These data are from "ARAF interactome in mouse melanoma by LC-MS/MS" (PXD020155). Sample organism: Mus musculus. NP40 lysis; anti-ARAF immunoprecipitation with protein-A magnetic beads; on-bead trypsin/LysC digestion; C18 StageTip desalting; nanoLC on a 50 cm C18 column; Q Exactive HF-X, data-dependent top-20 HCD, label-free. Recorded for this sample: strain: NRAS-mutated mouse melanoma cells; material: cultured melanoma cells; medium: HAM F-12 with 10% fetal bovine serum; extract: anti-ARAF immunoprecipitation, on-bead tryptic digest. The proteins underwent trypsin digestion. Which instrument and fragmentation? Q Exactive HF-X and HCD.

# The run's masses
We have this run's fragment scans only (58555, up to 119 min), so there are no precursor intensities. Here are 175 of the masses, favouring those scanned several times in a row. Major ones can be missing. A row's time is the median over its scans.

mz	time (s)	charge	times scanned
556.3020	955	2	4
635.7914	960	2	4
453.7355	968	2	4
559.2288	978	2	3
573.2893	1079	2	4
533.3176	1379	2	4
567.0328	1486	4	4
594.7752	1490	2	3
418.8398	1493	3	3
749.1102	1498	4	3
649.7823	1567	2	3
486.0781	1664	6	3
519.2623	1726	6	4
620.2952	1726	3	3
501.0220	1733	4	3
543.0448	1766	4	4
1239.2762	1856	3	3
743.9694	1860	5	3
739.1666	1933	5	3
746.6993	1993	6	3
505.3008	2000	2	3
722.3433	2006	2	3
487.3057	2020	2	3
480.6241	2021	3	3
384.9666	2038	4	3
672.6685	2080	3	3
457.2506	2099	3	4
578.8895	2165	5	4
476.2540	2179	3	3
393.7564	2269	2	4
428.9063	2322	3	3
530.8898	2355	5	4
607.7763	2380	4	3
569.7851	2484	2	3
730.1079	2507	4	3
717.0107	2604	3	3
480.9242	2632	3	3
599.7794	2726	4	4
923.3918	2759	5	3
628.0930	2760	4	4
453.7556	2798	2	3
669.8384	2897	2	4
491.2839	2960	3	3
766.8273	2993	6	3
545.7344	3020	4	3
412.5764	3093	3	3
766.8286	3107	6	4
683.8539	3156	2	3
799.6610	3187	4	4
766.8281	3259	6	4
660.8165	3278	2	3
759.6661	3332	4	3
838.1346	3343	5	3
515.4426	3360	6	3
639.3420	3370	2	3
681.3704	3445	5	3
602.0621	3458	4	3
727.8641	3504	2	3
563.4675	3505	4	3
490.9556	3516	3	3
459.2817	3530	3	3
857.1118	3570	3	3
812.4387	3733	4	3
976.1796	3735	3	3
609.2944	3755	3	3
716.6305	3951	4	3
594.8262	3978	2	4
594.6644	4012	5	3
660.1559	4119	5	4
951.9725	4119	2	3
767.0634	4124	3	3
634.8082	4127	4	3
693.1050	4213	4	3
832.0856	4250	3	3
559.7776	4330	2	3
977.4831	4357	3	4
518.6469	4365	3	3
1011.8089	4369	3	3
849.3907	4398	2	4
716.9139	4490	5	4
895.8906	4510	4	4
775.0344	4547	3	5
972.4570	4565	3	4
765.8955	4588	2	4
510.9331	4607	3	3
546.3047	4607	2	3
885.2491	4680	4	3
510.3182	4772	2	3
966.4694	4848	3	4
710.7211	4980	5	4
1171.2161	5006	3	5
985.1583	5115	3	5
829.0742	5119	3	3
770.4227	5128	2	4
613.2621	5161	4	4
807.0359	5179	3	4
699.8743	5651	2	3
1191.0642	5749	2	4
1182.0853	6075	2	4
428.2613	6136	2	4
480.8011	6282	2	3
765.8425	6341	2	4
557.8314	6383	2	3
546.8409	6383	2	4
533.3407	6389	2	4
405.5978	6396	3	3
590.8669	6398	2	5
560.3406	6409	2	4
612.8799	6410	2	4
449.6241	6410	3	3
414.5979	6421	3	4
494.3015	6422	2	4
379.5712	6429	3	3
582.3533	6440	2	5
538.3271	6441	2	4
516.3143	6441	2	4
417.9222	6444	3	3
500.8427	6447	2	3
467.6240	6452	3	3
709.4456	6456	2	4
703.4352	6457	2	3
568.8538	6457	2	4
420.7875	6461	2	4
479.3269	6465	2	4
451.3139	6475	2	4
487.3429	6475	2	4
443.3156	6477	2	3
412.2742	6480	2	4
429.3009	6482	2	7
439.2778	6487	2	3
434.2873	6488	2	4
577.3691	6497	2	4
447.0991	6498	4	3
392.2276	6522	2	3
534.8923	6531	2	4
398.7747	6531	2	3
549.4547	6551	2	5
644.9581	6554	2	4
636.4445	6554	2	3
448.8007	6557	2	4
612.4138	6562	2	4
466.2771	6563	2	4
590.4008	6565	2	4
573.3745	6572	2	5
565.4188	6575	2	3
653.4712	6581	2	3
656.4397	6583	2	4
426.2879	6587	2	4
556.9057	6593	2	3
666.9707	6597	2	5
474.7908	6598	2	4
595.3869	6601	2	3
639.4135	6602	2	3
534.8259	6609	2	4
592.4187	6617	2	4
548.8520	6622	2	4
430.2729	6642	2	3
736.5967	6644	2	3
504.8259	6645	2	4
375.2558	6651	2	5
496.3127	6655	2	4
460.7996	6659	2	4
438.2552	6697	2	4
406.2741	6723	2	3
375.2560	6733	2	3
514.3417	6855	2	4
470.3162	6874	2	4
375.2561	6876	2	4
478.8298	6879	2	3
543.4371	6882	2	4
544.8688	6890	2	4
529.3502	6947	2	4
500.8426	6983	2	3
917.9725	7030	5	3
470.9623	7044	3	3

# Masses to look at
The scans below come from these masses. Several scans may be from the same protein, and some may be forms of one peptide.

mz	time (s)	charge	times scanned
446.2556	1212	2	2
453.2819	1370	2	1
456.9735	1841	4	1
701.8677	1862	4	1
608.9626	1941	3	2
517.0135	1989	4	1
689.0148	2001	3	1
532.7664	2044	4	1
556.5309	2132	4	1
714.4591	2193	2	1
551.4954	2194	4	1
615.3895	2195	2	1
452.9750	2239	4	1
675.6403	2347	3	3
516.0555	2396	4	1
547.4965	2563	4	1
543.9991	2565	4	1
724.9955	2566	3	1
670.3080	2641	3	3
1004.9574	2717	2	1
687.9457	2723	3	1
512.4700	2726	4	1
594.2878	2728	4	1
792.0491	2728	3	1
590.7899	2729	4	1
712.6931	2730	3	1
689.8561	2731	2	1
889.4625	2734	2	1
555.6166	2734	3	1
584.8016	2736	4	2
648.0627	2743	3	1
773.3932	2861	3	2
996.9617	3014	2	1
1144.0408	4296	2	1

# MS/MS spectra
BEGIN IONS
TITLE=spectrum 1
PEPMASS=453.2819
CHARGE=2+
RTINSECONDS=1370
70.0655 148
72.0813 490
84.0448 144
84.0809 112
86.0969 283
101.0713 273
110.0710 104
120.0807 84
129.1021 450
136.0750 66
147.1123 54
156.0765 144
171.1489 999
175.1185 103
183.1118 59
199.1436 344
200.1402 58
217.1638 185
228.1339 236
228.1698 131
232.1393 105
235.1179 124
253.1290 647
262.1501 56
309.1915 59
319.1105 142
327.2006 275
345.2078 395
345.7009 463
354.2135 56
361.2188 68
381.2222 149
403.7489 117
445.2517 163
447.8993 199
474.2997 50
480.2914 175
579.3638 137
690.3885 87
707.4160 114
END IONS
Ions assigned: immonium P = 70.0655, immonium V = 72.0813, immonium Q-NH3 = 84.0448, immonium K-NH3 = 84.0809, immonium Q = 101.0713, immonium H = 110.0710, y1 = 156.0765, a2 = 171.1489, b2 = 199.1436, internal VQ-CO = 200.1402, internal VQ = 228.1339, internal VK = 228.1698, y4-NH3(2+) = 232.1393, y2-H2O = 235.1179, y2 = 253.1290, b3-H2O = 309.1915, b3 = 327.2006, y6-NH3(2+) = 345.7009, y6(2+) = 354.2135, y3 = 381.2222, y7(2+) = 403.7489, y4 = 480.2914, y5 = 579.3638, y6-NH3 = 690.3885, y6 = 707.4160
What it could be:
1. VVQVVKPH, probability 0.99
Protein: Alpha-ketoglutarate dehydrogenase component 4 (Kgd4, Q9CQX8)

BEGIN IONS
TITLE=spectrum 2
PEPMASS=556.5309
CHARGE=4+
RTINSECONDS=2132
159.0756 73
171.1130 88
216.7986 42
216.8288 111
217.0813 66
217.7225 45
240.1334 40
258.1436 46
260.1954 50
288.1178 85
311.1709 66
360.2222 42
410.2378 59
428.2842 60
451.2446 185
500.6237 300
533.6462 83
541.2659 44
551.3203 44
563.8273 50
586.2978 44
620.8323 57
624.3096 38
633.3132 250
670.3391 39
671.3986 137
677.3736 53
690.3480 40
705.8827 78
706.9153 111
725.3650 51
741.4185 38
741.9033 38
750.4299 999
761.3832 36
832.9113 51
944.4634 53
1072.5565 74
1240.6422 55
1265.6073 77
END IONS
Ions assigned: b2 = 159.0756, y10(2+) = 541.2659, y5 = 586.2978, y12-H2O(2+) = 624.3096, y12(2+) = 633.3132, y14(2+) = 725.3650, y17(2+) = 832.9113, y9 = 944.4634, y12 = 1265.6073
What it could be:
1. SASEALGSAALPSHSSAISQHSK, probability 0.90
Protein: Alpha-ketoglutarate dehydrogenase component 4 (Kgd4, Q9CQX8)

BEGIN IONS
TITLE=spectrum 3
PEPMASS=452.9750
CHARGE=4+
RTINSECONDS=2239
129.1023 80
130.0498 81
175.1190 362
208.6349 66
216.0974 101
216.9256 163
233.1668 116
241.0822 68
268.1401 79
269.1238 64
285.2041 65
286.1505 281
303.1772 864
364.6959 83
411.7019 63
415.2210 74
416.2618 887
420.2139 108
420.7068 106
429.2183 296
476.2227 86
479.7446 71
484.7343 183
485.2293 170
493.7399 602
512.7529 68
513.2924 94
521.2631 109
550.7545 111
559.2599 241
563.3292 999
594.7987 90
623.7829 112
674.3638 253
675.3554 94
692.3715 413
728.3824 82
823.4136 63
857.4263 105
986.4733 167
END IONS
Ions assigned: y1 = 175.1190, y3(2+) = 208.6349, internal SQ = 216.0974, b2 = 285.2041, y2-NH3 = 286.1505, y2 = 303.1772, b6(2+) = 364.6959, y3 = 416.2618, b7-H2O(2+) = 420.2139, b7-NH3(2+) = 420.7068, b7(2+) = 429.2183, b8-H2O(2+) = 484.7343, b8-NH3(2+) = 485.2293, b8(2+) = 493.7399, b4 = 513.2924, b9(2+) = 559.2599, y4 = 563.3292, b10(2+) = 623.7829, y5-H2O = 674.3638, y5 = 692.3715, b6 = 728.3824, y6 = 823.4136, b7 = 857.4263, b8 = 986.4733
What it could be:
1. RKPMSQEEMEFIQR, probability 0.99
Protein: Alpha-ketoglutarate dehydrogenase component 4 (Kgd4, Q9CQX8)

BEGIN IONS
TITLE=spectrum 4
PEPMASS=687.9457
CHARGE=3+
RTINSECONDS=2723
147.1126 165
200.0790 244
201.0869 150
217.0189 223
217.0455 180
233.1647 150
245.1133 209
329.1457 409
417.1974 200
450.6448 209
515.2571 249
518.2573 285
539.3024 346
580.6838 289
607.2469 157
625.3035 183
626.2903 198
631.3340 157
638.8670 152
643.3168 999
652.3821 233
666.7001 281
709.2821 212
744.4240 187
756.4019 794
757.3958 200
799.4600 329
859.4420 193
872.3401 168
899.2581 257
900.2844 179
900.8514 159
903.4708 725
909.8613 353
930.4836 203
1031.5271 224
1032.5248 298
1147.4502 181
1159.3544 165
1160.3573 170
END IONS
Ions assigned: y2 = 245.1133, y5 = 515.2571, y6-H2O = 625.3035, y6-NH3 = 626.2903, y6 = 643.3168, y7 = 756.4019, b14-NH3(2+) = 872.3401, b15-NH3(2+) = 900.8514, y8 = 903.4708, b9 = 1159.3544, b9+i = 1160.3573
What it could be:
1. KPM(ox)SQEEMEFIQRGGPE + an iron(III) ion in place of three protons (+52.911 Da) (site open), probability 0.20
2. KPMSQEEM(ox)EFIQRGGPE with an iron(III) ion in place of three protons (+52.911 Da) (unlocalised), probability 0.15
Protein: Alpha-ketoglutarate dehydrogenase component 4 (Kgd4, Q9CQX8), if the peptide is right

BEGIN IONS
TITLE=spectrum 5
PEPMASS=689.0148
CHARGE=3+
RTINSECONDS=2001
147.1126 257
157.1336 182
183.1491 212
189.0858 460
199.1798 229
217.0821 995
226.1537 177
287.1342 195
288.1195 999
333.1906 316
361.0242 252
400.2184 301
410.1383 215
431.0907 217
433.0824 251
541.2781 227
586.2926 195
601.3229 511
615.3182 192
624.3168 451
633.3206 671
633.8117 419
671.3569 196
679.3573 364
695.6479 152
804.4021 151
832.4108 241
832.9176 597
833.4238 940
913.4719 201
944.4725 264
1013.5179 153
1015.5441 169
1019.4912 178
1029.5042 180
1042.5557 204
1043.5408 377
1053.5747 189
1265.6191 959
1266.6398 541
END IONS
Compared with scan 2, this peptide measures about 158.07 Da lighter. Shared peaks include that scan's y5, y9, y10(2+), y12, y12(2+) and y17(2+).
Ions assigned: y1 = 147.1126, a2 = 189.0858, b2 = 217.0821, internal GSAA = 287.1342, b3 = 288.1195, internal AISQ = 400.2184, y10(2+) = 541.2781, y5 = 586.2926, y12-H2O(2+) = 624.3168, y12(2+) = 633.3206, y16(2+) = 804.4021, y17(2+) = 832.9176, y17(2+)+i = 833.4238, y9 = 944.4725, y12 = 1265.6191
What it could be:
1. SEALGSAALPSHSSAISQHSK, probability 0.90
Protein: Alpha-ketoglutarate dehydrogenase component 4 (Kgd4, Q9CQX8)

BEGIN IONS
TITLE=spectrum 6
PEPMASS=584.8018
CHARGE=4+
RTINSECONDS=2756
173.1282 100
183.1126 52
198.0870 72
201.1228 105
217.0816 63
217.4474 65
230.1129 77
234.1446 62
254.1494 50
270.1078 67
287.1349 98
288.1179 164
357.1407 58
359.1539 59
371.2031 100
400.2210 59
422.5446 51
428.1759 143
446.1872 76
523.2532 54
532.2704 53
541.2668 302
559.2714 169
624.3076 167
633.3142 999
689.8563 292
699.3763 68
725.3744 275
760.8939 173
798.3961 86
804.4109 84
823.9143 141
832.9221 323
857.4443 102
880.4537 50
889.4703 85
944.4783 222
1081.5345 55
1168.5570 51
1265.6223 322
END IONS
Relative to scan 2, this peptide measures about 113.08 Da heavier. The peaks in common include scan 2's y9, y10(2+), y12, y12(2+), y14(2+) and y17(2+). Shifted by that mass: scan 2's y5 to 699.3763 (y6 here).
Ions assigned: a2 = 173.1282, b2-H2O = 183.1126, b2 = 201.1228, internal SE = 217.0816, internal SAA = 230.1129, y2 = 234.1446, b3-H2O = 254.1494, internal ASE-H2O = 270.1078, internal GSAA = 287.1349, internal ASE = 288.1179, internal ASEA = 359.1539, y3 = 371.2031, internal AISQ = 400.2210, y12(3+) = 422.5446, y10-H2O(2+) = 532.2704, y10(2+) = 541.2668, b6 = 559.2714, y12-H2O(2+) = 624.3076, y12(2+) = 633.3142, y13(2+) = 689.8563, y6 = 699.3763, y14(2+) = 725.3744, y15(2+) = 760.8939, b9-H2O = 798.3961, y16(2+) = 804.4109, y17-H2O(2+) = 823.9143, y17(2+) = 832.9221, y8 = 857.4443, y18-H2O(2+) = 880.4537, y9 = 944.4783, y10 = 1081.5345, y12 = 1265.6223
What it could be:
1. LSASEALGSAALPSHSSAISQHSK, probability 0.99
Protein: Alpha-ketoglutarate dehydrogenase component 4 (Kgd4, Q9CQX8)

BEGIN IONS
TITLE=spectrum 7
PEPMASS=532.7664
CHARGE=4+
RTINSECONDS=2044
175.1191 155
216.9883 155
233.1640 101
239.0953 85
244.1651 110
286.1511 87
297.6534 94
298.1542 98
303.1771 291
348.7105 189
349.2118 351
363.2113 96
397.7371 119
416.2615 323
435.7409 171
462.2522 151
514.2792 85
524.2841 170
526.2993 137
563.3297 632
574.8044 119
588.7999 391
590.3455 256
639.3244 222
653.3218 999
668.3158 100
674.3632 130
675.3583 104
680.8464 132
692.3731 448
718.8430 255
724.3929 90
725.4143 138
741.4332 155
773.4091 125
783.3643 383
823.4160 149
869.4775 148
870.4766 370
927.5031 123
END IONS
Compared with scan 3, the neutral mass is about 319.17 Da heavier. Recurring here: scan 3's y1, y2, y3, y4, y5 and y6. Moved by the same mass, divided by the ion's charge: scan 3's b6(2+) to 524.2841 (b8(2+) here), b7(2+) to 588.7999 (b9(2+) here), b8(2+) to 653.3218 (b10(2+) here), b9(2+) to 718.8430 (b11(2+) here), b10(2+) to 783.3643 (b12(2+) here).
Ions assigned: y1 = 175.1191, y2-NH3 = 286.1511, y2 = 303.1771, y3 = 416.2615, b8(2+) = 524.2841, y4 = 563.3297, b9(2+) = 588.7999, b10(2+) = 653.3218, y5-H2O = 674.3632, y5 = 692.3731, b11(2+) = 718.8430, b12(2+) = 783.3643, y6 = 823.4160
What it could be:
1. YRRKPMSQEEMEFIQR, probability 0.99
Protein: Alpha-ketoglutarate dehydrogenase component 4 (Kgd4, Q9CQX8)

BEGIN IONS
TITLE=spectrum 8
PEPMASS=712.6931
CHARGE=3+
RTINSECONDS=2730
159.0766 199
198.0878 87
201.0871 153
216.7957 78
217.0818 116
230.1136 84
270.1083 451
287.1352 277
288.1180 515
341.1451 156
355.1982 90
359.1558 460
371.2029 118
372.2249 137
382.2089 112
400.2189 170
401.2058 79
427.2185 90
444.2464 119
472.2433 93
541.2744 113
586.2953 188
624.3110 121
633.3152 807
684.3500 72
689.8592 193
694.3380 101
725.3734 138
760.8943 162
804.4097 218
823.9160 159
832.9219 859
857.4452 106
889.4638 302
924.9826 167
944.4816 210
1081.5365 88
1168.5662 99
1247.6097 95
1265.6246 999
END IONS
Compared with scan 5, the neutral mass is about 71.03 Da heavier. Recurring here: that scan's y5, y9, y10(2+), y12, y12(2+), y16(2+) and y17(2+). Shifted by that mass: scan 5's b2 to 288.1180 (b3 here), b3 to 359.1558 (b4 here).
Ions assigned: b2 = 159.0766, internal EA = 201.0871, internal SE = 217.0818, internal SAA = 230.1136, b3-H2O = 270.1083, internal GSAA = 287.1352, b3 = 288.1180, b4-H2O = 341.1451, b4 = 359.1558, y3 = 371.2029, internal AISQ = 400.2189, internal SEAL = 401.2058, a5 = 444.2464, b5 = 472.2433, y10(2+) = 541.2744, y5 = 586.2953, y12-H2O(2+) = 624.3110, y12(2+) = 633.3152, y13(2+) = 689.8592, y14(2+) = 725.3734, y15(2+) = 760.8943, y16(2+) = 804.4097, y17-H2O(2+) = 823.9160, y17(2+) = 832.9219, y8 = 857.4452, y18(2+) = 889.4638, y19(2+) = 924.9826, y9 = 944.4816, y10 = 1081.5365, y11 = 1168.5662, y12-H2O = 1247.6097, y12 = 1265.6246
What it could be:
1. ASEALGSAALPSHSSAISQHSK, probability 0.99
Protein: Alpha-ketoglutarate dehydrogenase component 4 (Kgd4, Q9CQX8)

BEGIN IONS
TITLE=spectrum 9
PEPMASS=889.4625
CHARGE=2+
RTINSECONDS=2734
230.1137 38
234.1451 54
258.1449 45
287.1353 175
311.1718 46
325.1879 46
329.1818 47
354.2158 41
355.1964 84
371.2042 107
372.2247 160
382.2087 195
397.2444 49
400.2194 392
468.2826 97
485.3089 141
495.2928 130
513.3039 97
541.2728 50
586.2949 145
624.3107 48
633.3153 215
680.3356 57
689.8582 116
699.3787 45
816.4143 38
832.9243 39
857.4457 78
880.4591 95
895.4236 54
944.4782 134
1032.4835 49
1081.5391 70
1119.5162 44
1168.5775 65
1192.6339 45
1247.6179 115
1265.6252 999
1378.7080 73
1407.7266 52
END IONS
Relative to scan 5, this peptide measures about 287.11 Da lighter. Shared peaks include scan 5's y5, y9, y10(2+), y12, y12(2+) and y17(2+).
Ions assigned: internal SAA = 230.1137, y2 = 234.1451, b3 = 258.1449, internal GSAA = 287.1353, b4-H2O = 311.1718, b4 = 329.1818, y3 = 371.2042, a5 = 372.2247, b5-H2O = 382.2087, b5 = 400.2194, a6 = 485.3089, b6-H2O = 495.2928, b6 = 513.3039, y10(2+) = 541.2728, y5 = 586.2949, y12-H2O(2+) = 624.3107, y12(2+) = 633.3153, y13(2+) = 689.8582, y6 = 699.3787, b17(2+) = 816.4143, y17(2+) = 832.9243, y8 = 857.4457, p-H2O(2+) = 880.4591, y9 = 944.4782, y10 = 1081.5391, y11 = 1168.5775, b13 = 1192.6339, y12-H2O = 1247.6179, y12 = 1265.6252, y13 = 1378.7080, b15 = 1407.7266
What it could be:
1. LGSAALPSHSSAISQHSK, probability 0.99
Protein: Alpha-ketoglutarate dehydrogenase component 4 (Kgd4, Q9CQX8)

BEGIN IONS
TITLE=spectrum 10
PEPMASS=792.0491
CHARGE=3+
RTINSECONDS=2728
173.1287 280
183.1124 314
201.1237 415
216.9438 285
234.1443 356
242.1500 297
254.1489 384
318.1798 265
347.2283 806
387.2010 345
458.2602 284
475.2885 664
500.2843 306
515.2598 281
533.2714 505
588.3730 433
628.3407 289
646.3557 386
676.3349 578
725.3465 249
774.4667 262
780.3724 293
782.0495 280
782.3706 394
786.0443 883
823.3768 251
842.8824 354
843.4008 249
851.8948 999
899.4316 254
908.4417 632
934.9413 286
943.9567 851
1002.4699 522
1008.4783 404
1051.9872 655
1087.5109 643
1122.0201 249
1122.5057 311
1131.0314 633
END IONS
Ions assigned: no ion series assigned
What it could be: no confident match

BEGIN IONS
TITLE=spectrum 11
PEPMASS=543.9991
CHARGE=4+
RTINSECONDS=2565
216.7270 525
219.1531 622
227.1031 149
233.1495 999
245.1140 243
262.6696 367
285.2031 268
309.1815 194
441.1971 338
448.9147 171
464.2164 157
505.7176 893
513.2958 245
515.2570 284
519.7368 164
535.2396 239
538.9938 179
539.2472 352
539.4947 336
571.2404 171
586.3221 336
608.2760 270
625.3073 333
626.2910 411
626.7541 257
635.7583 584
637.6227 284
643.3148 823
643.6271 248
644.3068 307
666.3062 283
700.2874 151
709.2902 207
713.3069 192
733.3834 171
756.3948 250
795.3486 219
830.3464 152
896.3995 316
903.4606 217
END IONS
Ions assigned: y2-H2O = 227.1031, y2 = 245.1140, b2 = 285.2031, b8(2+) = 505.7176, b4 = 513.2958, y5 = 515.2570, p-H2O(4+) = 539.4947, b9(2+) = 571.2404, y6-H2O = 625.3073, y6-NH3 = 626.2910, b10-H2O(2+) = 626.7541, b10(2+) = 635.7583, y6 = 643.3148, b16(3+) = 643.6271, b11-H2O(2+) = 700.2874, b11(2+) = 709.2902, y7 = 756.3948, y8 = 903.4606
What it could be:
1. RKPMSQEEMEFIQRGGPE, carrying an aluminium ion in place of three protons (+23.958 Da) at an undetermined site, probability 0.90
Protein: Alpha-ketoglutarate dehydrogenase component 4 (Kgd4, Q9CQX8)

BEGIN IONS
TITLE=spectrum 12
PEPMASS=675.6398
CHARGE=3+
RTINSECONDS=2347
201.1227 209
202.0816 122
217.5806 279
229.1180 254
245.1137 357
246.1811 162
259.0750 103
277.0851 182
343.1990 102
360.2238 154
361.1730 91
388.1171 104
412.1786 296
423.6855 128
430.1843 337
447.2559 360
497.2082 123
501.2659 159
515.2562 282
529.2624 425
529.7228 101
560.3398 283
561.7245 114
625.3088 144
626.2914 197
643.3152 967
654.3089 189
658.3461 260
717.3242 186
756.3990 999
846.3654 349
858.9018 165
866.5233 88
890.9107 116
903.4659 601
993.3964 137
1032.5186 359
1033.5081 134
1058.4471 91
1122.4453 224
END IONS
Compared with scan 11, the neutral mass is about 148.07 Da lighter. The peaks in common include that scan's y2, y5, y6, y7 and y8. Shifted by that mass, divided by the ion's charge: that scan's b9(2+) to 497.2082 (b8(2+) here), b10(2+) to 561.7245 (b9(2+) here).
Ions assigned: y2 = 245.1137, internal EM(ox)-H2O = 259.0750, internal EM(ox) = 277.0851, b7(2+) = 423.6855, b8(2+) = 497.2082, y5 = 515.2562, b9(2+) = 561.7245, y6-H2O = 625.3088, y6-NH3 = 626.2914, y6 = 643.3152, p-CH4SO(3+) = 654.3089, b6 = 717.3242, y7 = 756.3990, b7 = 846.3654, b15(2+) = 890.9107, y8 = 903.4659, b8 = 993.3964, y9 = 1032.5186, b9-CH4SO = 1058.4471, b9 = 1122.4453
What it could be:
1. KPM(ox)SQEEM(ox)EFIQRGGPE, probability 0.99
Protein: Alpha-ketoglutarate dehydrogenase component 4 (Kgd4, Q9CQX8)

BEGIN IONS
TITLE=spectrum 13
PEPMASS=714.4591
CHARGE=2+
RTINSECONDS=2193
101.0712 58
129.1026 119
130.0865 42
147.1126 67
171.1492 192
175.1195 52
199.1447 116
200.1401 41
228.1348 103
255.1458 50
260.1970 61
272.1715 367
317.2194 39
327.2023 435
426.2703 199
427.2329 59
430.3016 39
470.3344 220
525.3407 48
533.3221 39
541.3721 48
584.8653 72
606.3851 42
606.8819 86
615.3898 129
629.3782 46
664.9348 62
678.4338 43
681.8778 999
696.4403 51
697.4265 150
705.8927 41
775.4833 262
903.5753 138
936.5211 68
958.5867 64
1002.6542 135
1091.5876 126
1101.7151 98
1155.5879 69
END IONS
Against scan 1, this peptide measures about 522.35 Da heavier. Recurring here: that scan's b2 and b3. Shifted by that mass: scan 1's y1 to 678.4338 (y6 here), y2 to 775.4833 (y7 here), y3 to 903.5753 (y8 here), y4 to 1002.6542 (y9 here), y5 to 1101.7151 (y10 here).
Ions assigned: immonium Q = 101.0712, y1-H2O = 129.1026, y1-NH3 = 130.0865, y1 = 147.1126, a2 = 171.1492, b2 = 199.1447, internal VQ-CO = 200.1401, internal VQ = 228.1348, y2 = 260.1970, b3 = 327.2023, b4 = 426.2703, y4 = 470.3344, b5 = 525.3407, y5 = 541.3721, b11(2+) = 584.8653, y11-NH3(2+) = 606.8819, y11(2+) = 615.3898, internal PHAPLI = 629.3782, y6 = 678.4338, y7 = 775.4833, y8 = 903.5753, b9 = 958.5867, y9 = 1002.6542, y10 = 1101.7151
What it could be:
1. VVQVVKPHAPLIK, probability 0.99
Protein: Alpha-ketoglutarate dehydrogenase component 4 (Kgd4, Q9CQX8)

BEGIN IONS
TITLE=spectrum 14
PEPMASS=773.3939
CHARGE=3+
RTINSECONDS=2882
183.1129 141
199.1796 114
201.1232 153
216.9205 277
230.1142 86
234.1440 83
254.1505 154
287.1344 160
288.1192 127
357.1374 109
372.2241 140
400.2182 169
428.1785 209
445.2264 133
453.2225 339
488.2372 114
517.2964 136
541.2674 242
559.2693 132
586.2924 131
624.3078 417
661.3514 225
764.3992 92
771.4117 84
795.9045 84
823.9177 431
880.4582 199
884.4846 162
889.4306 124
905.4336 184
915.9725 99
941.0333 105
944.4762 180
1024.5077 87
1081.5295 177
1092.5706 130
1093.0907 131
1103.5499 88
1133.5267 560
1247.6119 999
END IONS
Ions assigned: b2-H2O = 183.1129, b2 = 201.1232, internal SAA = 230.1142, y2 = 234.1440, b3-H2O = 254.1505, internal GSAA = 287.1344, internal ASE = 288.1192, internal AISQ = 400.2182, b5 = 488.2372, y10(2+) = 541.2674, b6 = 559.2693, y5 = 586.2924, y12(2+) = 624.3078, y17(2+) = 823.9177, y18(2+) = 880.4582, y19(2+) = 915.9725, y9 = 944.4762, y10 = 1081.5295, y11-NH3 = 1133.5267, y12 = 1247.6119
What it could be:
1. LSASEALGSAALPS(-h2o)HSSAISQHSK, probability 0.40
Protein: Alpha-ketoglutarate dehydrogenase component 4 (Kgd4, Q9CQX8), if the peptide is right

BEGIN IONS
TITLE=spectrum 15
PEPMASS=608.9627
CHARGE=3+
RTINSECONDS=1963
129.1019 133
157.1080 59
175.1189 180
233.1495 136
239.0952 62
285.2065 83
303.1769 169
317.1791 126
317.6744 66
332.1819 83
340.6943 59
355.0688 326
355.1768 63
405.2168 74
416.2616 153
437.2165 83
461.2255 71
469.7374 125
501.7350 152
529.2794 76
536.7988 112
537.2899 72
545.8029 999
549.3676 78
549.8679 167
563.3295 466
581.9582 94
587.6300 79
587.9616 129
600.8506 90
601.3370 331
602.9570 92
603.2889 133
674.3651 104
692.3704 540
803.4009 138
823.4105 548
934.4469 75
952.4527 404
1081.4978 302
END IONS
Relative to scan 3, this peptide measures about 16.00 Da heavier. Recurring here: scan 3's b2, y1, y2, y3, y4, y5 and y6. Shifted by that mass, divided by the ion's charge: scan 3's b7(2+) to 437.2165, b8(2+) to 501.7350.
Ions assigned: y1-H2O = 157.1080, y1 = 175.1189, b2 = 285.2065, y2 = 303.1769, y3 = 416.2616, b7(2+) = 437.2165, b8(2+) = 501.7350, y4 = 563.3295, p-CH4SO(3+) = 587.6300, p-CH4SO(3+)+i = 587.9616, p-H2O(3+) = 602.9570, p-NH3(3+) = 603.2889, y5-H2O = 674.3651, y5 = 692.3704, y6 = 823.4105, y7-H2O = 934.4469, y7 = 952.4527, y8 = 1081.4978
What it could be:
1. RKPM(ox)SQEEMEFIQR, probability 0.99
Protein: Alpha-ketoglutarate dehydrogenase component 4 (Kgd4, Q9CQX8)

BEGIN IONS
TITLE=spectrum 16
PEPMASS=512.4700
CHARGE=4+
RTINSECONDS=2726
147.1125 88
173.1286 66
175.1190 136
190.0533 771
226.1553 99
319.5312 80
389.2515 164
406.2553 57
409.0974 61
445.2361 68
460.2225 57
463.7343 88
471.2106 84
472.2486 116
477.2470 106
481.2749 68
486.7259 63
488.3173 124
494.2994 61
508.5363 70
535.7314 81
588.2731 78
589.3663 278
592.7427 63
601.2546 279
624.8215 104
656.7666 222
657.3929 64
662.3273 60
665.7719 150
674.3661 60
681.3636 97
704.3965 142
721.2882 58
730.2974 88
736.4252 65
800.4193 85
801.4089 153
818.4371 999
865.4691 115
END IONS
Ions assigned: b2 = 226.1553, b4 = 460.2225, y8(2+) = 471.2106, y9(2+) = 535.7314, b5 = 588.2731, y10-NH3(2+) = 592.7427, y10(2+) = 601.2546, y11-H2O(2+) = 656.7666, y11(2+) = 665.7719, y12-H2O(2+) = 721.2882, y12(2+) = 730.2974
What it could be:
1. KPM(ox)SQEEMEFIQRGGPE with a calcium ion in place of two protons (+37.947 Da); the site is not settled, probability 0.40
Protein: Alpha-ketoglutarate dehydrogenase component 4 (Kgd4, Q9CQX8), if the peptide is right

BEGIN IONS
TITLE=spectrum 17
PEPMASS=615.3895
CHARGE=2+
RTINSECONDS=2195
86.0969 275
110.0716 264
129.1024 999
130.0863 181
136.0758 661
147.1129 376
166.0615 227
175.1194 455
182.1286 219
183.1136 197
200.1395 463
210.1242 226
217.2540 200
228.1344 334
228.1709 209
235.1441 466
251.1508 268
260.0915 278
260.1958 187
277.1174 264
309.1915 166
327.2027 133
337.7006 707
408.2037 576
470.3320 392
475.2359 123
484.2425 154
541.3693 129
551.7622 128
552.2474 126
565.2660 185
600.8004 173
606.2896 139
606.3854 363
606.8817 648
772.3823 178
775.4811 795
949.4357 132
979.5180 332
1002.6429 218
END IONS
Against scan 13, this peptide measures about 198.14 Da lighter. The peaks in common include that scan's y1, y2, y4, y5, y7 and y9. Shifted by that mass: scan 13's b4 to 228.1344 (b2 here), b5 to 327.2027 (b3 here).
Ions assigned: immonium L/I = 86.0969, immonium H = 110.0716, y1-H2O = 129.1024, y1-NH3 = 130.0863, y1 = 147.1129, a2 = 200.1395, b2-H2O = 210.1242, b2 = 228.1344, internal VK = 228.1709, y2 = 260.1958, b3-H2O = 309.1915, b3 = 327.2027, y4 = 470.3320, y5 = 541.3693, p-H2O(2+) = 606.3854, p-NH3(2+) = 606.8817, y7 = 775.4811, y9 = 1002.6429
What it could be:
1. QVVKPHAPLIK, probability 0.99
Protein: Alpha-ketoglutarate dehydrogenase component 4 (Kgd4, Q9CQX8)

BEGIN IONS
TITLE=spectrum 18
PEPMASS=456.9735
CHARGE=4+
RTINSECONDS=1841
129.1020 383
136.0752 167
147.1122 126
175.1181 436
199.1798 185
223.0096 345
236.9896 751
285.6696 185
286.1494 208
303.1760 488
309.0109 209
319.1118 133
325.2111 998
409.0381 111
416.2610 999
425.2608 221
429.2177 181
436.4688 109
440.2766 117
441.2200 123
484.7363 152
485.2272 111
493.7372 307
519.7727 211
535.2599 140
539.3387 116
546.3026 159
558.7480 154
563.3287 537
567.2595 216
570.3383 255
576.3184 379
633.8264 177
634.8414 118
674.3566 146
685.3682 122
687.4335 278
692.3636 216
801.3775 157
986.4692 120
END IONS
Same neutral mass as scan 15, at another charge, but 2 min earlier. A modification may sit on another residue here, which would move the fragments between the two sites. Recurring here: that scan's y1, y2, y3, y4 and y5.
Ions assigned: y1 = 175.1181, y2-NH3 = 286.1494, y2 = 303.1760, y3 = 416.2610, b7(2+) = 429.2177, b8-NH3(2+) = 485.2272, b8(2+) = 493.7372, y4-NH3 = 546.3026, b9-NH3(2+) = 558.7480, y4 = 563.3287, b9(2+) = 567.2595, y5-H2O = 674.3566, y5 = 692.3636, b8 = 986.4692
What it could be:
1. RKPMSQEEM(ox)EFIQR, probability 0.99
Protein: Alpha-ketoglutarate dehydrogenase component 4 (Kgd4, Q9CQX8)

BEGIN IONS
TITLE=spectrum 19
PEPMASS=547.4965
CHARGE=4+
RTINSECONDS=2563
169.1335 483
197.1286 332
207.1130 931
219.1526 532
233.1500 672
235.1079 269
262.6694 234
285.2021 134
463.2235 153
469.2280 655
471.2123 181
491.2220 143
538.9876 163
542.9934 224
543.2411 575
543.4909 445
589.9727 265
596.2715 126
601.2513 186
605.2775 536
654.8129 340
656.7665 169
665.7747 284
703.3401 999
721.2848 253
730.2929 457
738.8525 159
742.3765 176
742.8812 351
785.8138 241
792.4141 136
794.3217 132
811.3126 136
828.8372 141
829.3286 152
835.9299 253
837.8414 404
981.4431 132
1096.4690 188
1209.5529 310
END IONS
Ions assigned: b2 = 285.2021, y8(2+) = 471.2123, p-H2O(4+) = 542.9934, p-NH3(4+) = 543.2411, p-NH3(4+)+i = 543.4909, y10(2+) = 601.2513, y11-H2O(2+) = 656.7665, y11(2+) = 665.7747, y12-H2O(2+) = 721.2848, y12(2+) = 730.2929, y13-NH3(2+) = 785.8138, y13(2+) = 794.3217, y14-H2O(2+) = 828.8372, y14-NH3(2+) = 829.3286, y14(2+) = 837.8414
What it could be:
1. RKPMSQEEMEFIQRGGPE + a calcium ion in place of two protons (+37.947 Da) (site open), probability 0.40
Protein: Alpha-ketoglutarate dehydrogenase component 4 (Kgd4, Q9CQX8), if the peptide is right

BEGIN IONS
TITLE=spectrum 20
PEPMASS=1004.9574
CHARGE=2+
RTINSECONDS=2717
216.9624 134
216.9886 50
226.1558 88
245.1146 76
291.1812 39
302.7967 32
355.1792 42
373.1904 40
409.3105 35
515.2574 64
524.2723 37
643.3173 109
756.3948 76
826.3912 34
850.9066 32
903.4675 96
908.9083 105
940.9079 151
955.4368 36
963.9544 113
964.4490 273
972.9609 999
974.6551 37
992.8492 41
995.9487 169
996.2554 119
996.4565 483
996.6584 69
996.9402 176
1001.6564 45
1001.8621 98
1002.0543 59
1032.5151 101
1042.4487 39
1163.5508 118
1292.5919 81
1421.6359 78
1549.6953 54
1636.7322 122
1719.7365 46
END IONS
Against scan 12, this peptide measures about 16.00 Da lighter. Shared peaks include that scan's y2, y5, y6, y7, y8 and y9.
Ions assigned: b2 = 226.1558, y2 = 245.1146, b3-H2O = 355.1792, b3 = 373.1904, y5 = 515.2574, y6 = 643.3173, y7 = 756.3948, y8 = 903.4675, y16-CH4SO(2+) = 908.9083, y16(2+) = 940.9079, p-CH4SO(2+) = 972.9609, p-H2O(2+) = 995.9487, p-NH3(2+) = 996.4565, y9 = 1032.5151, b9-CH4SO = 1042.4487, y10 = 1163.5508, y11 = 1292.5919, y12 = 1421.6359, y13 = 1549.6953, y14 = 1636.7322
What it could be:
1. KPM(ox)SQEEMEFIQRGGPE, probability 0.99
Protein: Alpha-ketoglutarate dehydrogenase component 4 (Kgd4, Q9CQX8)

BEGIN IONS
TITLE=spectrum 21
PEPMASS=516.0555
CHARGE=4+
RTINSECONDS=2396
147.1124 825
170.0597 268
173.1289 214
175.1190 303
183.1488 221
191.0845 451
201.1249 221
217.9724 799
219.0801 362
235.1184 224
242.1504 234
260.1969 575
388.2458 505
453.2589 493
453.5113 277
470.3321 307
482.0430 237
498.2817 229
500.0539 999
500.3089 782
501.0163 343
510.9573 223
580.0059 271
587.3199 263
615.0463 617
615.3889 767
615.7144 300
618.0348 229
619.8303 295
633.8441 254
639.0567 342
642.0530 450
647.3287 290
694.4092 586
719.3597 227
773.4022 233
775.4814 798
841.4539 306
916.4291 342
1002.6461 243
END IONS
Relative to scan 13, this peptide measures about 633.29 Da heavier. Shared peaks include that scan's y1, y2, y4, y7, y9 and y11(2+).
Ions assigned: y1 = 147.1124, a2 = 191.0845, b2 = 219.0801, y2 = 260.1969, y7(2+) = 388.2458, y4 = 470.3321, p-CH4SO(4+) = 500.0539, p-CH4SO(4+)+i = 500.3089, y17(3+) = 615.0463, y11(2+) = 615.3889, y7 = 775.4814, y9 = 1002.6461
What it could be:
1. M(ox)ASATRVVQVVKPHAPLIK, probability 0.90
Protein: Alpha-ketoglutarate dehydrogenase component 4 (Kgd4, Q9CQX8)

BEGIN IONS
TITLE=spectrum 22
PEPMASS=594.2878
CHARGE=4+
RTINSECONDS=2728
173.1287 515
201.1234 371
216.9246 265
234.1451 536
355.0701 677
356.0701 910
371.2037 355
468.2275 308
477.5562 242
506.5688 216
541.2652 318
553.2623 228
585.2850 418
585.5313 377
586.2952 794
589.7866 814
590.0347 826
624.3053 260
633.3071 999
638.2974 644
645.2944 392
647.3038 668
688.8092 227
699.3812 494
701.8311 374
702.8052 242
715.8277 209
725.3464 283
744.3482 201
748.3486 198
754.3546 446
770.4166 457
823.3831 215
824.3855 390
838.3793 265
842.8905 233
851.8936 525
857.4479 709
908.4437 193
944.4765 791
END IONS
Ions assigned: no ion series assigned
What it could be: no reliable match

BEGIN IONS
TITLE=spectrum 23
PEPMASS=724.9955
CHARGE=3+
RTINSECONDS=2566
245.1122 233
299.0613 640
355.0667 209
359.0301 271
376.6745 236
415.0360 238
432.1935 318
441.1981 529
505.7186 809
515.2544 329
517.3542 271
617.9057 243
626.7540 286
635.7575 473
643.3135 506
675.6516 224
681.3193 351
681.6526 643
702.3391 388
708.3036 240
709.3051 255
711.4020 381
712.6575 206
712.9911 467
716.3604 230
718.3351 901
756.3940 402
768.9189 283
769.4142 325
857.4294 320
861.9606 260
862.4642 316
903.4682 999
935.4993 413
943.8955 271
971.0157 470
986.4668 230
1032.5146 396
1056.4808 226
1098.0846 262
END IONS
Ions assigned: y2 = 245.1122, b7-H2O(2+) = 432.1935, b7(2+) = 441.1981, b8(2+) = 505.7186, y5 = 515.2544, b10-H2O(2+) = 626.7540, b10(2+) = 635.7575, y6 = 643.3135, b11(2+) = 709.3051, y7 = 756.3940, y8 = 903.4682, y9 = 1032.5146
What it could be:
1. RKPMSQEEMEFIQRGGPE + an aluminium ion in place of three protons (+23.958 Da) (site open), probability 0.40
Protein: Alpha-ketoglutarate dehydrogenase component 4 (Kgd4, Q9CQX8), if the peptide is right

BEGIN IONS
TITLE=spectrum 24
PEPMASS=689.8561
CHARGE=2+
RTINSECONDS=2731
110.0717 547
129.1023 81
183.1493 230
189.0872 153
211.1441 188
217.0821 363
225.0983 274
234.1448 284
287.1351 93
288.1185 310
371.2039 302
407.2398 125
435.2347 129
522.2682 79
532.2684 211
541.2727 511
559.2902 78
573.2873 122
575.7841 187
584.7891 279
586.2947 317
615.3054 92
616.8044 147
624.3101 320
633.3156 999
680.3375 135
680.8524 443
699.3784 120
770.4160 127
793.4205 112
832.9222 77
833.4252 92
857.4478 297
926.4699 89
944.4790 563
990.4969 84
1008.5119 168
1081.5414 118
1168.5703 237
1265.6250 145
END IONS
Relative to scan 9, the neutral mass is about 399.21 Da lighter. Shared peaks include that scan's y6, y8, y9, y10, y10(2+), y11, y12 and y12(2+). Shifted by that mass, divided by the ion's charge: that scan's b13 to 793.4205 (b8 here), b15 to 1008.5119 (b10 here), b17(2+) to 616.8044 (b12(2+) here).
Ions assigned: immonium H = 110.0717, y1-H2O = 129.1023, a2 = 183.1493, b2 = 211.1441, internal SH = 225.0983, y2 = 234.1448, y3 = 371.2039, a4 = 407.2398, b4 = 435.2347, b5 = 522.2682, y10-H2O(2+) = 532.2684, y10(2+) = 541.2727, b11(2+) = 573.2873, y11-H2O(2+) = 575.7841, y11(2+) = 584.7891, y5 = 586.2947, b12(2+) = 616.8044, y12-H2O(2+) = 624.3101, y12(2+) = 633.3156, b7 = 680.3375, p-H2O(2+) = 680.8524, y6 = 699.3784, y7 = 770.4160, b8 = 793.4205, y8 = 857.4478, y9-H2O = 926.4699, y9 = 944.4790, b10-H2O = 990.4969, b10 = 1008.5119, y10 = 1081.5414, y11 = 1168.5703, y12 = 1265.6250
What it could be:
1. LPSHSSAISQHSK, probability 0.99
Protein: Alpha-ketoglutarate dehydrogenase component 4 (Kgd4, Q9CQX8)

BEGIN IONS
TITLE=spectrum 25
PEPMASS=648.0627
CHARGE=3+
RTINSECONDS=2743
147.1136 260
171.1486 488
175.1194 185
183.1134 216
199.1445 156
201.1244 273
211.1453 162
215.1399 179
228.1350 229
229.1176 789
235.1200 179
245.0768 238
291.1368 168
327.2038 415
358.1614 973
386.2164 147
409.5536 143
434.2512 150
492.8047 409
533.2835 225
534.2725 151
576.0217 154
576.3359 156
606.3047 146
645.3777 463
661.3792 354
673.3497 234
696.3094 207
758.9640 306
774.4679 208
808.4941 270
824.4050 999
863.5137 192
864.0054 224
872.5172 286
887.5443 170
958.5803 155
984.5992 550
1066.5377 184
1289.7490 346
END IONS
Against scan 13, this peptide measures about 514.26 Da heavier. The peaks in common include that scan's b2, b3 and b9. Moved by the same mass, divided by the ion's charge: scan 13's y1 to 661.3792 (y5 here), y2 to 774.4679 (y6 here), y4 to 984.5992 (y8 here), y7 to 1289.7490 (y11 here), y11(2+) to 872.5172 (y15(2+) here).
Ions assigned: a2 = 171.1486, y1 = 175.1194, b2 = 199.1445, internal PL = 211.1453, internal VQ = 228.1350, internal PH = 235.1200, b3 = 327.2038, y3 = 386.2164, internal KPHA = 434.2512, y8(2+) = 492.8047, y4 = 533.2835, y11(2+) = 645.3777, y5 = 661.3792, y13(2+) = 758.9640, y6 = 774.4679, y14(2+) = 808.4941, y15-NH3(2+) = 864.0054, y15(2+) = 872.5172, b8 = 887.5443, b9 = 958.5803, y8 = 984.5992, y11 = 1289.7490
What it could be:
1. VVQVVKPHAPLIKFPNR, probability 0.99
Protein: Alpha-ketoglutarate dehydrogenase component 4 (Kgd4, Q9CQX8)

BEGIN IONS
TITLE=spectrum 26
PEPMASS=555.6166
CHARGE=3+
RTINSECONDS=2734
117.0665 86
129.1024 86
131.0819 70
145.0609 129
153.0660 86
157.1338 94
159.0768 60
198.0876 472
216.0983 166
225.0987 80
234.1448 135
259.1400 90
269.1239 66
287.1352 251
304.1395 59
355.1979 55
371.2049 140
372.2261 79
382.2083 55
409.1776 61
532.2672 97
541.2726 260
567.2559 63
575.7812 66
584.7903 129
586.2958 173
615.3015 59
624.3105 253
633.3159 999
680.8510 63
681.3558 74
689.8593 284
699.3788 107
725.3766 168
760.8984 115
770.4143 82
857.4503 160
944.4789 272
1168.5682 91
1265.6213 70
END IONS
Against scan 9, this peptide measures about 113.08 Da lighter. Shared peaks include that scan's y6, y8, y9, y10(2+), y11, y12, y12(2+) and y13(2+). Moved by the same mass: scan 9's b3 to 145.0609 (b2 here), b4 to 216.0983 (b3 here), b5 to 287.1352 (b4 here).
Ions assigned: a2 = 117.0665, y1-H2O = 129.1024, internal SA-CO = 131.0819, b2 = 145.0609, internal SA = 159.0768, b3-H2O = 198.0876, b3 = 216.0983, internal SH = 225.0987, y2 = 234.1448, a4 = 259.1400, b4-H2O = 269.1239, b4 = 287.1352, y3 = 371.2049, b5-H2O = 382.2083, y10-H2O(2+) = 532.2672, y10(2+) = 541.2726, internal PSHSSA = 567.2559, y11-H2O(2+) = 575.7812, y11(2+) = 584.7903, y5 = 586.2958, y12-H2O(2+) = 624.3105, y12(2+) = 633.3159, y13-H2O(2+) = 680.8510, y13-H2O(2+)+i = 681.3558, y13(2+) = 689.8593, y6 = 699.3788, y14(2+) = 725.3766, y15(2+) = 760.8984, y7 = 770.4143, y8 = 857.4503, y9 = 944.4789, y11 = 1168.5682, y12 = 1265.6213
What it could be:
1. GSAALPSHSSAISQHSK, probability 0.99
Protein: Alpha-ketoglutarate dehydrogenase component 4 (Kgd4, Q9CQX8)

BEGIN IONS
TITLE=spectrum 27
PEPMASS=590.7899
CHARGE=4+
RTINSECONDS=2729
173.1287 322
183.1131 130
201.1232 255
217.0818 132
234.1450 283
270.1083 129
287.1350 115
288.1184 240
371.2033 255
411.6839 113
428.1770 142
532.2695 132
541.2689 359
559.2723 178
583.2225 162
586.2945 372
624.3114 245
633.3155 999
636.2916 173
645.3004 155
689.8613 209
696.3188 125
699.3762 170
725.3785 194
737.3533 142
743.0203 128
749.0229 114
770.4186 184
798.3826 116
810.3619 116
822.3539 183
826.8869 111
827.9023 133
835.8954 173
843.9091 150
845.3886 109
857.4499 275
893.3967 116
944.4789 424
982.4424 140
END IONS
Relative to scan 6, this peptide measures about 23.95 Da heavier. Recurring here: that scan's y3, y6, y8, y9, y10(2+), y12(2+), y13(2+) and y14(2+). Shifted by that mass: scan 6's b6 to 583.2225.
Ions assigned: a2 = 173.1287, b2-H2O = 183.1131, b2 = 201.1232, y2 = 234.1450, internal GSAA = 287.1350, y3 = 371.2033, y10-H2O(2+) = 532.2695, y10(2+) = 541.2689, b6 = 583.2225, y5 = 586.2945, y12-H2O(2+) = 624.3114, y12(2+) = 633.3155, y13(2+) = 689.8613, b7 = 696.3188, y6 = 699.3762, y14(2+) = 725.3785, y7 = 770.4186, b9-H2O = 822.3539, y8 = 857.4499, b10-H2O = 893.3967, y9 = 944.4789, b11 = 982.4424
What it could be:
1. LSASEALGSAALPSHSSAISQHSK + an aluminium ion in place of three protons (+23.958 Da) (site open), probability 0.90
Protein: Alpha-ketoglutarate dehydrogenase component 4 (Kgd4, Q9CQX8)

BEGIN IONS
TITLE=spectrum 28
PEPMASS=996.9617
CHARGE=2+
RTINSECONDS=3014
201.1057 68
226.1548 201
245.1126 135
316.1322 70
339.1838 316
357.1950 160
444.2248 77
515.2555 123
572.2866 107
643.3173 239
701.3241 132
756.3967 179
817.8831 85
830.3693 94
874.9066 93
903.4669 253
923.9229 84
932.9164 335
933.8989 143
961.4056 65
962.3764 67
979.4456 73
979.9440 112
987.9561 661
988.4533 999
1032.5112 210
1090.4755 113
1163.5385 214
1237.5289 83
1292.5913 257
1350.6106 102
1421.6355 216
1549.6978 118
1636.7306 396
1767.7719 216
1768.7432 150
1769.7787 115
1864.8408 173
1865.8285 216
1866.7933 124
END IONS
Compared with scan 20, the neutral mass is about 15.99 Da lighter. Shared peaks include that scan's y7, y8, y9, y10, y11, y12, y13 and y14. Shifted by that mass, divided by the ion's charge: that scan's b3 to 357.1950, y16(2+) to 932.9164.
Ions assigned: b2 = 226.1548, y2 = 245.1126, internal PMS = 316.1322, b3-H2O = 339.1838, b3 = 357.1950, b4 = 444.2248, y5 = 515.2555, b5 = 572.2866, y6 = 643.3173, b6 = 701.3241, y7 = 756.3967, b13(2+) = 817.8831, b7 = 830.3693, b15(2+) = 874.9066, y8 = 903.4669, y16-H2O(2+) = 923.9229, y16(2+) = 932.9164, b8 = 961.4056, p-H2O(2+) = 987.9561, p-NH3(2+) = 988.4533, y9 = 1032.5112, y10 = 1163.5385, b10 = 1237.5289, y11 = 1292.5913, b11 = 1350.6106, y12 = 1421.6355, y13 = 1549.6978, y14 = 1636.7306, y15 = 1767.7719, y16 = 1864.8408, y16+i = 1865.8285
What it could be:
1. KPMSQEEMEFIQRGGPE, probability 0.99
Protein: Alpha-ketoglutarate dehydrogenase component 4 (Kgd4, Q9CQX8)

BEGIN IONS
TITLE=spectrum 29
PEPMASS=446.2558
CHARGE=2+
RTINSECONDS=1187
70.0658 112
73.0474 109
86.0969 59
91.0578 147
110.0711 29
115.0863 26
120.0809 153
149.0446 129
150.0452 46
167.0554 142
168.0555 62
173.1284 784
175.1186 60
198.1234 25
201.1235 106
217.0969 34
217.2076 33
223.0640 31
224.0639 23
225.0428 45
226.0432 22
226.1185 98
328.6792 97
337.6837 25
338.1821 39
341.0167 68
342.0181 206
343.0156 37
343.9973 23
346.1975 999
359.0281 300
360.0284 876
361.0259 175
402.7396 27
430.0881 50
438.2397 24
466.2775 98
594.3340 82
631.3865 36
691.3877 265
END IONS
Ions assigned: immonium P = 70.0658, immonium L/I = 86.0969, a2 = 173.1284, y1 = 175.1186, internal PQ-CO = 198.1234, b2 = 201.1235, internal PQ = 226.1185, y5-NH3(2+) = 337.6837, y2 = 338.1821, y5(2+) = 346.1975, y6(2+) = 402.7396, y3 = 466.2775, y4 = 594.3340, y5 = 691.3877
What it could be:
1. SLPQKYR, probability 0.99
Protein: Alpha-ketoglutarate dehydrogenase component 4 (Kgd4, Q9CQX8)

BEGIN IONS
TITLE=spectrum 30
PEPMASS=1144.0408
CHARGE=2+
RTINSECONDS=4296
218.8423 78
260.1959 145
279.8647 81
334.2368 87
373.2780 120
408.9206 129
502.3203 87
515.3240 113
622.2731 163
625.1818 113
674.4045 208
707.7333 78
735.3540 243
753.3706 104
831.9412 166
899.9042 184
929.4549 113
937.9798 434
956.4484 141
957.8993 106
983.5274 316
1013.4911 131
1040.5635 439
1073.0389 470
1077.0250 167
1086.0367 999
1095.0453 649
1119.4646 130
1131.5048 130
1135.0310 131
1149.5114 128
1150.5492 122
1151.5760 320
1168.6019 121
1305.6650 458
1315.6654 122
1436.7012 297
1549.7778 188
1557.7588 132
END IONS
Ions assigned: y2 = 260.1959, y3 = 373.2780, y4 = 502.3203, b6 = 625.1818, y6 = 674.4045, b8-H3PO4 = 753.3706, y15(2+) = 831.9412, y17-NH3(2+) = 929.4549, y17(2+) = 937.9798, b18(2+) = 957.8993, y9 = 983.5274, y10 = 1040.5635, p-H3PO4(2+) = 1095.0453, b10 = 1119.4646, p-H2O(2+) = 1135.0310, b11-H3PO4 = 1149.5114, y11-NH3 = 1151.5760, y11 = 1168.6019, y12 = 1305.6650, y13 = 1436.7012, y14 = 1549.7778
What it could be:
1. GSTS(ph)PDLLMHQGPPDTAEIIK, probability 0.80
2. GS(ph)TSPDLLMHQGPPDTAEIIK, probability 0.15
Protein: Alpha-ketoglutarate dehydrogenase component 4 (Kgd4, Q9CQX8)

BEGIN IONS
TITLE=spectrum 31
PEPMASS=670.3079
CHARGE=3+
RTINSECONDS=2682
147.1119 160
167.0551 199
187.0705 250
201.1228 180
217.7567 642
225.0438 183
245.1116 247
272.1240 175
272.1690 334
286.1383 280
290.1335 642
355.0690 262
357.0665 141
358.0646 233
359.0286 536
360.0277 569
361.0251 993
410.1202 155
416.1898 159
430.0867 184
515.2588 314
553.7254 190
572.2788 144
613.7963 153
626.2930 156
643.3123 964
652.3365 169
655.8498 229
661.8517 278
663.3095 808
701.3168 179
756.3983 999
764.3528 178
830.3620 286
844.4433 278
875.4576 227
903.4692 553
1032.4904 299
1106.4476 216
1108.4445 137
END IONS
Same neutral mass as scan 20, at another charge. A modification may sit on another residue here, which would move the fragments between the two sites. Recurring here: scan 20's y2, y5, y6, y7 and y8.
Ions assigned: y2 = 245.1116, y5 = 515.2588, b9(2+) = 553.7254, b5 = 572.2788, y6-NH3 = 626.2930, y6 = 643.3123, b6 = 701.3168, y7 = 756.3983, b7 = 830.3620, y8 = 903.4692, y9 = 1032.4904, b9 = 1106.4476
What it could be:
1. KPMSQEEM(ox)EFIQRGGPE, probability 0.99
Protein: Alpha-ketoglutarate dehydrogenase component 4 (Kgd4, Q9CQX8)

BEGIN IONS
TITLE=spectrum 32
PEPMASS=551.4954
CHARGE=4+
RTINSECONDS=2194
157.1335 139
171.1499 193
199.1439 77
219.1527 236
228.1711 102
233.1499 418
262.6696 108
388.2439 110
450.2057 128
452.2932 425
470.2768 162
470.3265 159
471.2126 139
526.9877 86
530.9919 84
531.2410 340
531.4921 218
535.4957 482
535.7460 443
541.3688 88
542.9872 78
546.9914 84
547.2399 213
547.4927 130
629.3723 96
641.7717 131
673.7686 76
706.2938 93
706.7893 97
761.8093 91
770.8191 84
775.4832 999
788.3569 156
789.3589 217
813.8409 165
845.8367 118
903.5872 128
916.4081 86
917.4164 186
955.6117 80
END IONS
Ions assigned: no ion series assigned
What it could be: no confident match

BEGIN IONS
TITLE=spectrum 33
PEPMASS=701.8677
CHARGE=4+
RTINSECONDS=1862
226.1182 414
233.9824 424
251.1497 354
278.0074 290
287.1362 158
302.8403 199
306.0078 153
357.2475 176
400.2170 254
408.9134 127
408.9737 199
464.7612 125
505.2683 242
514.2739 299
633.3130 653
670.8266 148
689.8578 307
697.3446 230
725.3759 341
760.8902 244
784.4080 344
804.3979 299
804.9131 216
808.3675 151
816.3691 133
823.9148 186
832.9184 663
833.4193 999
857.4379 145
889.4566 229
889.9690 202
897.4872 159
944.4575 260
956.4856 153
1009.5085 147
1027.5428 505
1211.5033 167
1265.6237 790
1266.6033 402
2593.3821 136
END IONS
Against scan 6, this peptide measures about 468.26 Da heavier. Recurring here: scan 6's y8, y12, y12(2+), y13(2+), y14(2+), y15(2+), y16(2+) and y17(2+). Moved by the same mass: scan 6's b6 to 1027.5428 (b10 here).
Ions assigned: b2-H2O = 226.1182, internal GSAA = 287.1362, internal AISQ = 400.2170, b10-H2O(2+) = 505.2683, b10(2+) = 514.2739, y12(2+) = 633.3130, y13(2+) = 689.8578, y14(2+) = 725.3759, y15(2+) = 760.8902, y16(2+) = 804.3979, y17-H2O(2+) = 823.9148, y17(2+) = 832.9184, y17(2+)+i = 833.4193, y8 = 857.4379, y18(2+) = 889.4566, b21-NH3(2+) = 1009.5085, b10 = 1027.5428, y12 = 1265.6237
What it could be:
1. DKPKLSASEALGSAALPSHSSAISQHSK, probability 0.90
Protein: Alpha-ketoglutarate dehydrogenase component 4 (Kgd4, Q9CQX8)

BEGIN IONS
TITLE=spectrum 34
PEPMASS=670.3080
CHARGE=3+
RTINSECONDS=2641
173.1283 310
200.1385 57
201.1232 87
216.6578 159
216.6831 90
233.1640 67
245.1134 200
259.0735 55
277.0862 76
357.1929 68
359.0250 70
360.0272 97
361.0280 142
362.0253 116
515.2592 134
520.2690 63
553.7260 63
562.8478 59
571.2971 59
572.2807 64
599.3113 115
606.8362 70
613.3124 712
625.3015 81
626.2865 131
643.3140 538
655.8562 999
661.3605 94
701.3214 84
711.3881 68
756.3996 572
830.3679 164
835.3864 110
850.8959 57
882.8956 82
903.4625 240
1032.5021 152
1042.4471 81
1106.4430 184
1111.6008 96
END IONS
The same precursor as scan 31. Shared peaks include scan 31's b9, b9(2+), y2, y5, y6, y7, y8 and y9.
Ions assigned: y2 = 245.1134, internal EM(ox)-H2O = 259.0735, internal EM(ox) = 277.0862, b3 = 357.1929, y5 = 515.2592, b9(2+) = 553.7260, b5 = 572.2807, y6-H2O = 625.3015, y6-NH3 = 626.2865, y6 = 643.3140, b6 = 701.3214, y7 = 756.3996, b7 = 830.3679, b15(2+) = 882.8956, y8 = 903.4625, y9 = 1032.5021, b9-CH4SO = 1042.4471, b9 = 1106.4430
What it could be:
1. KPMSQEEM(ox)EFIQRGGPE, probability 0.99
Protein: Alpha-ketoglutarate dehydrogenase component 4 (Kgd4, Q9CQX8)

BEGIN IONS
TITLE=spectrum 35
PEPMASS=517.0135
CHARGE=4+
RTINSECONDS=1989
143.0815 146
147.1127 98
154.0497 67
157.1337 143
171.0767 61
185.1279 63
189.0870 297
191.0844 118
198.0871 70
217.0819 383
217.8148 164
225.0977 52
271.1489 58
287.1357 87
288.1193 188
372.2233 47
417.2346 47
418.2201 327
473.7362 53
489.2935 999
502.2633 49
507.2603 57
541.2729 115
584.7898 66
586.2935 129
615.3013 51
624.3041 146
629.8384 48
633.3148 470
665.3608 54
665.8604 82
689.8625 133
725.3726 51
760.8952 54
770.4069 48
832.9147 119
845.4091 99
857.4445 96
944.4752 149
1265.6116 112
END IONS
The same neutral mass as scan 5, in a different charge state and at about the same time. Shared peaks include scan 5's b3, y1, y5, y9, y10(2+), y12, y12(2+) and y17(2+).
Ions assigned: internal AA = 143.0815, y1 = 147.1127, internal AL-CO = 157.1337, internal AL = 185.1279, a2 = 189.0870, b2 = 217.0819, internal SH = 225.0977, internal GSAA = 287.1357, b3 = 288.1193, y10(2+) = 541.2729, y11(2+) = 584.7898, y5 = 586.2935, y12-H2O(2+) = 624.3041, y12(2+) = 633.3148, y13(2+) = 689.8625, y14(2+) = 725.3726, y15(2+) = 760.8952, y7 = 770.4069, y17(2+) = 832.9147, y8 = 857.4445, y9 = 944.4752, y12 = 1265.6116
What it could be:
1. SEALGSAALPSHSSAISQHSK, probability 0.99
Protein: Alpha-ketoglutarate dehydrogenase component 4 (Kgd4, Q9CQX8)

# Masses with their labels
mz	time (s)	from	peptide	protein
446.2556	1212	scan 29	SLPQKYR	Kgd4
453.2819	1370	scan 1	VVQVVKPH	Kgd4
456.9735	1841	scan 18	RKPMSQEEM(ox)EFIQR	Kgd4
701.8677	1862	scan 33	DKPKLSASEALGSAALPSHSSAISQHSK	Kgd4
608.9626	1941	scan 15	RKPM(ox)SQEEMEFIQR	Kgd4
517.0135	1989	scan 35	SEALGSAALPSHSSAISQHSK	Kgd4
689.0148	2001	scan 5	SEALGSAALPSHSSAISQHSK	Kgd4
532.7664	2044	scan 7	YRRKPMSQEEMEFIQR	Kgd4
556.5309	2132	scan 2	SASEALGSAALPSHSSAISQHSK	Kgd4
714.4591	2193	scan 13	VVQVVKPHAPLIK	Kgd4
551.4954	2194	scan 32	unknown	-
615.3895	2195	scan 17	QVVKPHAPLIK	Kgd4
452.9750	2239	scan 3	RKPMSQEEMEFIQR	Kgd4
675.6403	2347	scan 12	KPM(ox)SQEEM(ox)EFIQRGGPE	Kgd4
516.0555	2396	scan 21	M(ox)ASATRVVQVVKPHAPLIK	Kgd4
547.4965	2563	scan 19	RKPMSQEEMEFIQRGGPE with a calcium ion in place of two protons (+37.947 Da); the site is not settled (only a guess)	Kgd4, if the peptide is right
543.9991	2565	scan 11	RKPMSQEEMEFIQRGGPE plus an aluminium ion in place of three protons (+23.958 Da), site not determined	Kgd4
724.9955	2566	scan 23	RKPMSQEEMEFIQRGGPE, carrying an aluminium ion in place of three protons (+23.958 Da) at an undetermined site (only a guess)	Kgd4, if the peptide is right
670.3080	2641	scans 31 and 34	KPMSQEEM(ox)EFIQRGGPE	Kgd4
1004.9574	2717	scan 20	KPM(ox)SQEEMEFIQRGGPE	Kgd4
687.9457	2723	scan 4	KPM(ox)SQEEMEFIQRGGPE, carrying an iron(III) ion in place of three protons (+52.911 Da) at an undetermined site (only a guess)	Kgd4, if the peptide is right
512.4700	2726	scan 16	KPM(ox)SQEEMEFIQRGGPE, carrying a calcium ion in place of two protons (+37.947 Da) at an undetermined site (only a guess)	Kgd4, if the peptide is right
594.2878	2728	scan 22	unknown	-
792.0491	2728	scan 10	unknown	-
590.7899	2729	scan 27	LSASEALGSAALPSHSSAISQHSK plus an aluminium ion in place of three protons (+23.958 Da), site not determined	Kgd4
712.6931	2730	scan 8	ASEALGSAALPSHSSAISQHSK	Kgd4
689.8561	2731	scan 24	LPSHSSAISQHSK	Kgd4
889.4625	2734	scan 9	LGSAALPSHSSAISQHSK	Kgd4
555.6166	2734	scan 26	GSAALPSHSSAISQHSK	Kgd4
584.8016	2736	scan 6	LSASEALGSAALPSHSSAISQHSK	Kgd4
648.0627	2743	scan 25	VVQVVKPHAPLIKFPNR	Kgd4
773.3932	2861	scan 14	LSASEALGSAALPS(-h2o)HSSAISQHSK (only a guess)	Kgd4, if the peptide is right
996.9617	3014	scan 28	KPMSQEEMEFIQRGGPE	Kgd4
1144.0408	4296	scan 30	GSTS(ph)PDLLMHQGPPDTAEIIK (site uncertain)	Kgd4

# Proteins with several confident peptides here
- Scans 1, 2, 3, 5, 6, 7, 8, 9, 11, 12, 13, 15, 17, 18, 20, 21, 24, 25, 26, 27, 28, 29, 30, 31, 33, 34 and 35: 19 peptides of Alpha-ketoglutarate dehydrogenase component 4 (Kgd4, Q9CQX8). These scans cover residues 5-27 and 29-102 of its 102 residues. Scans 4, 14, 16, 19 and 23 may belong here too.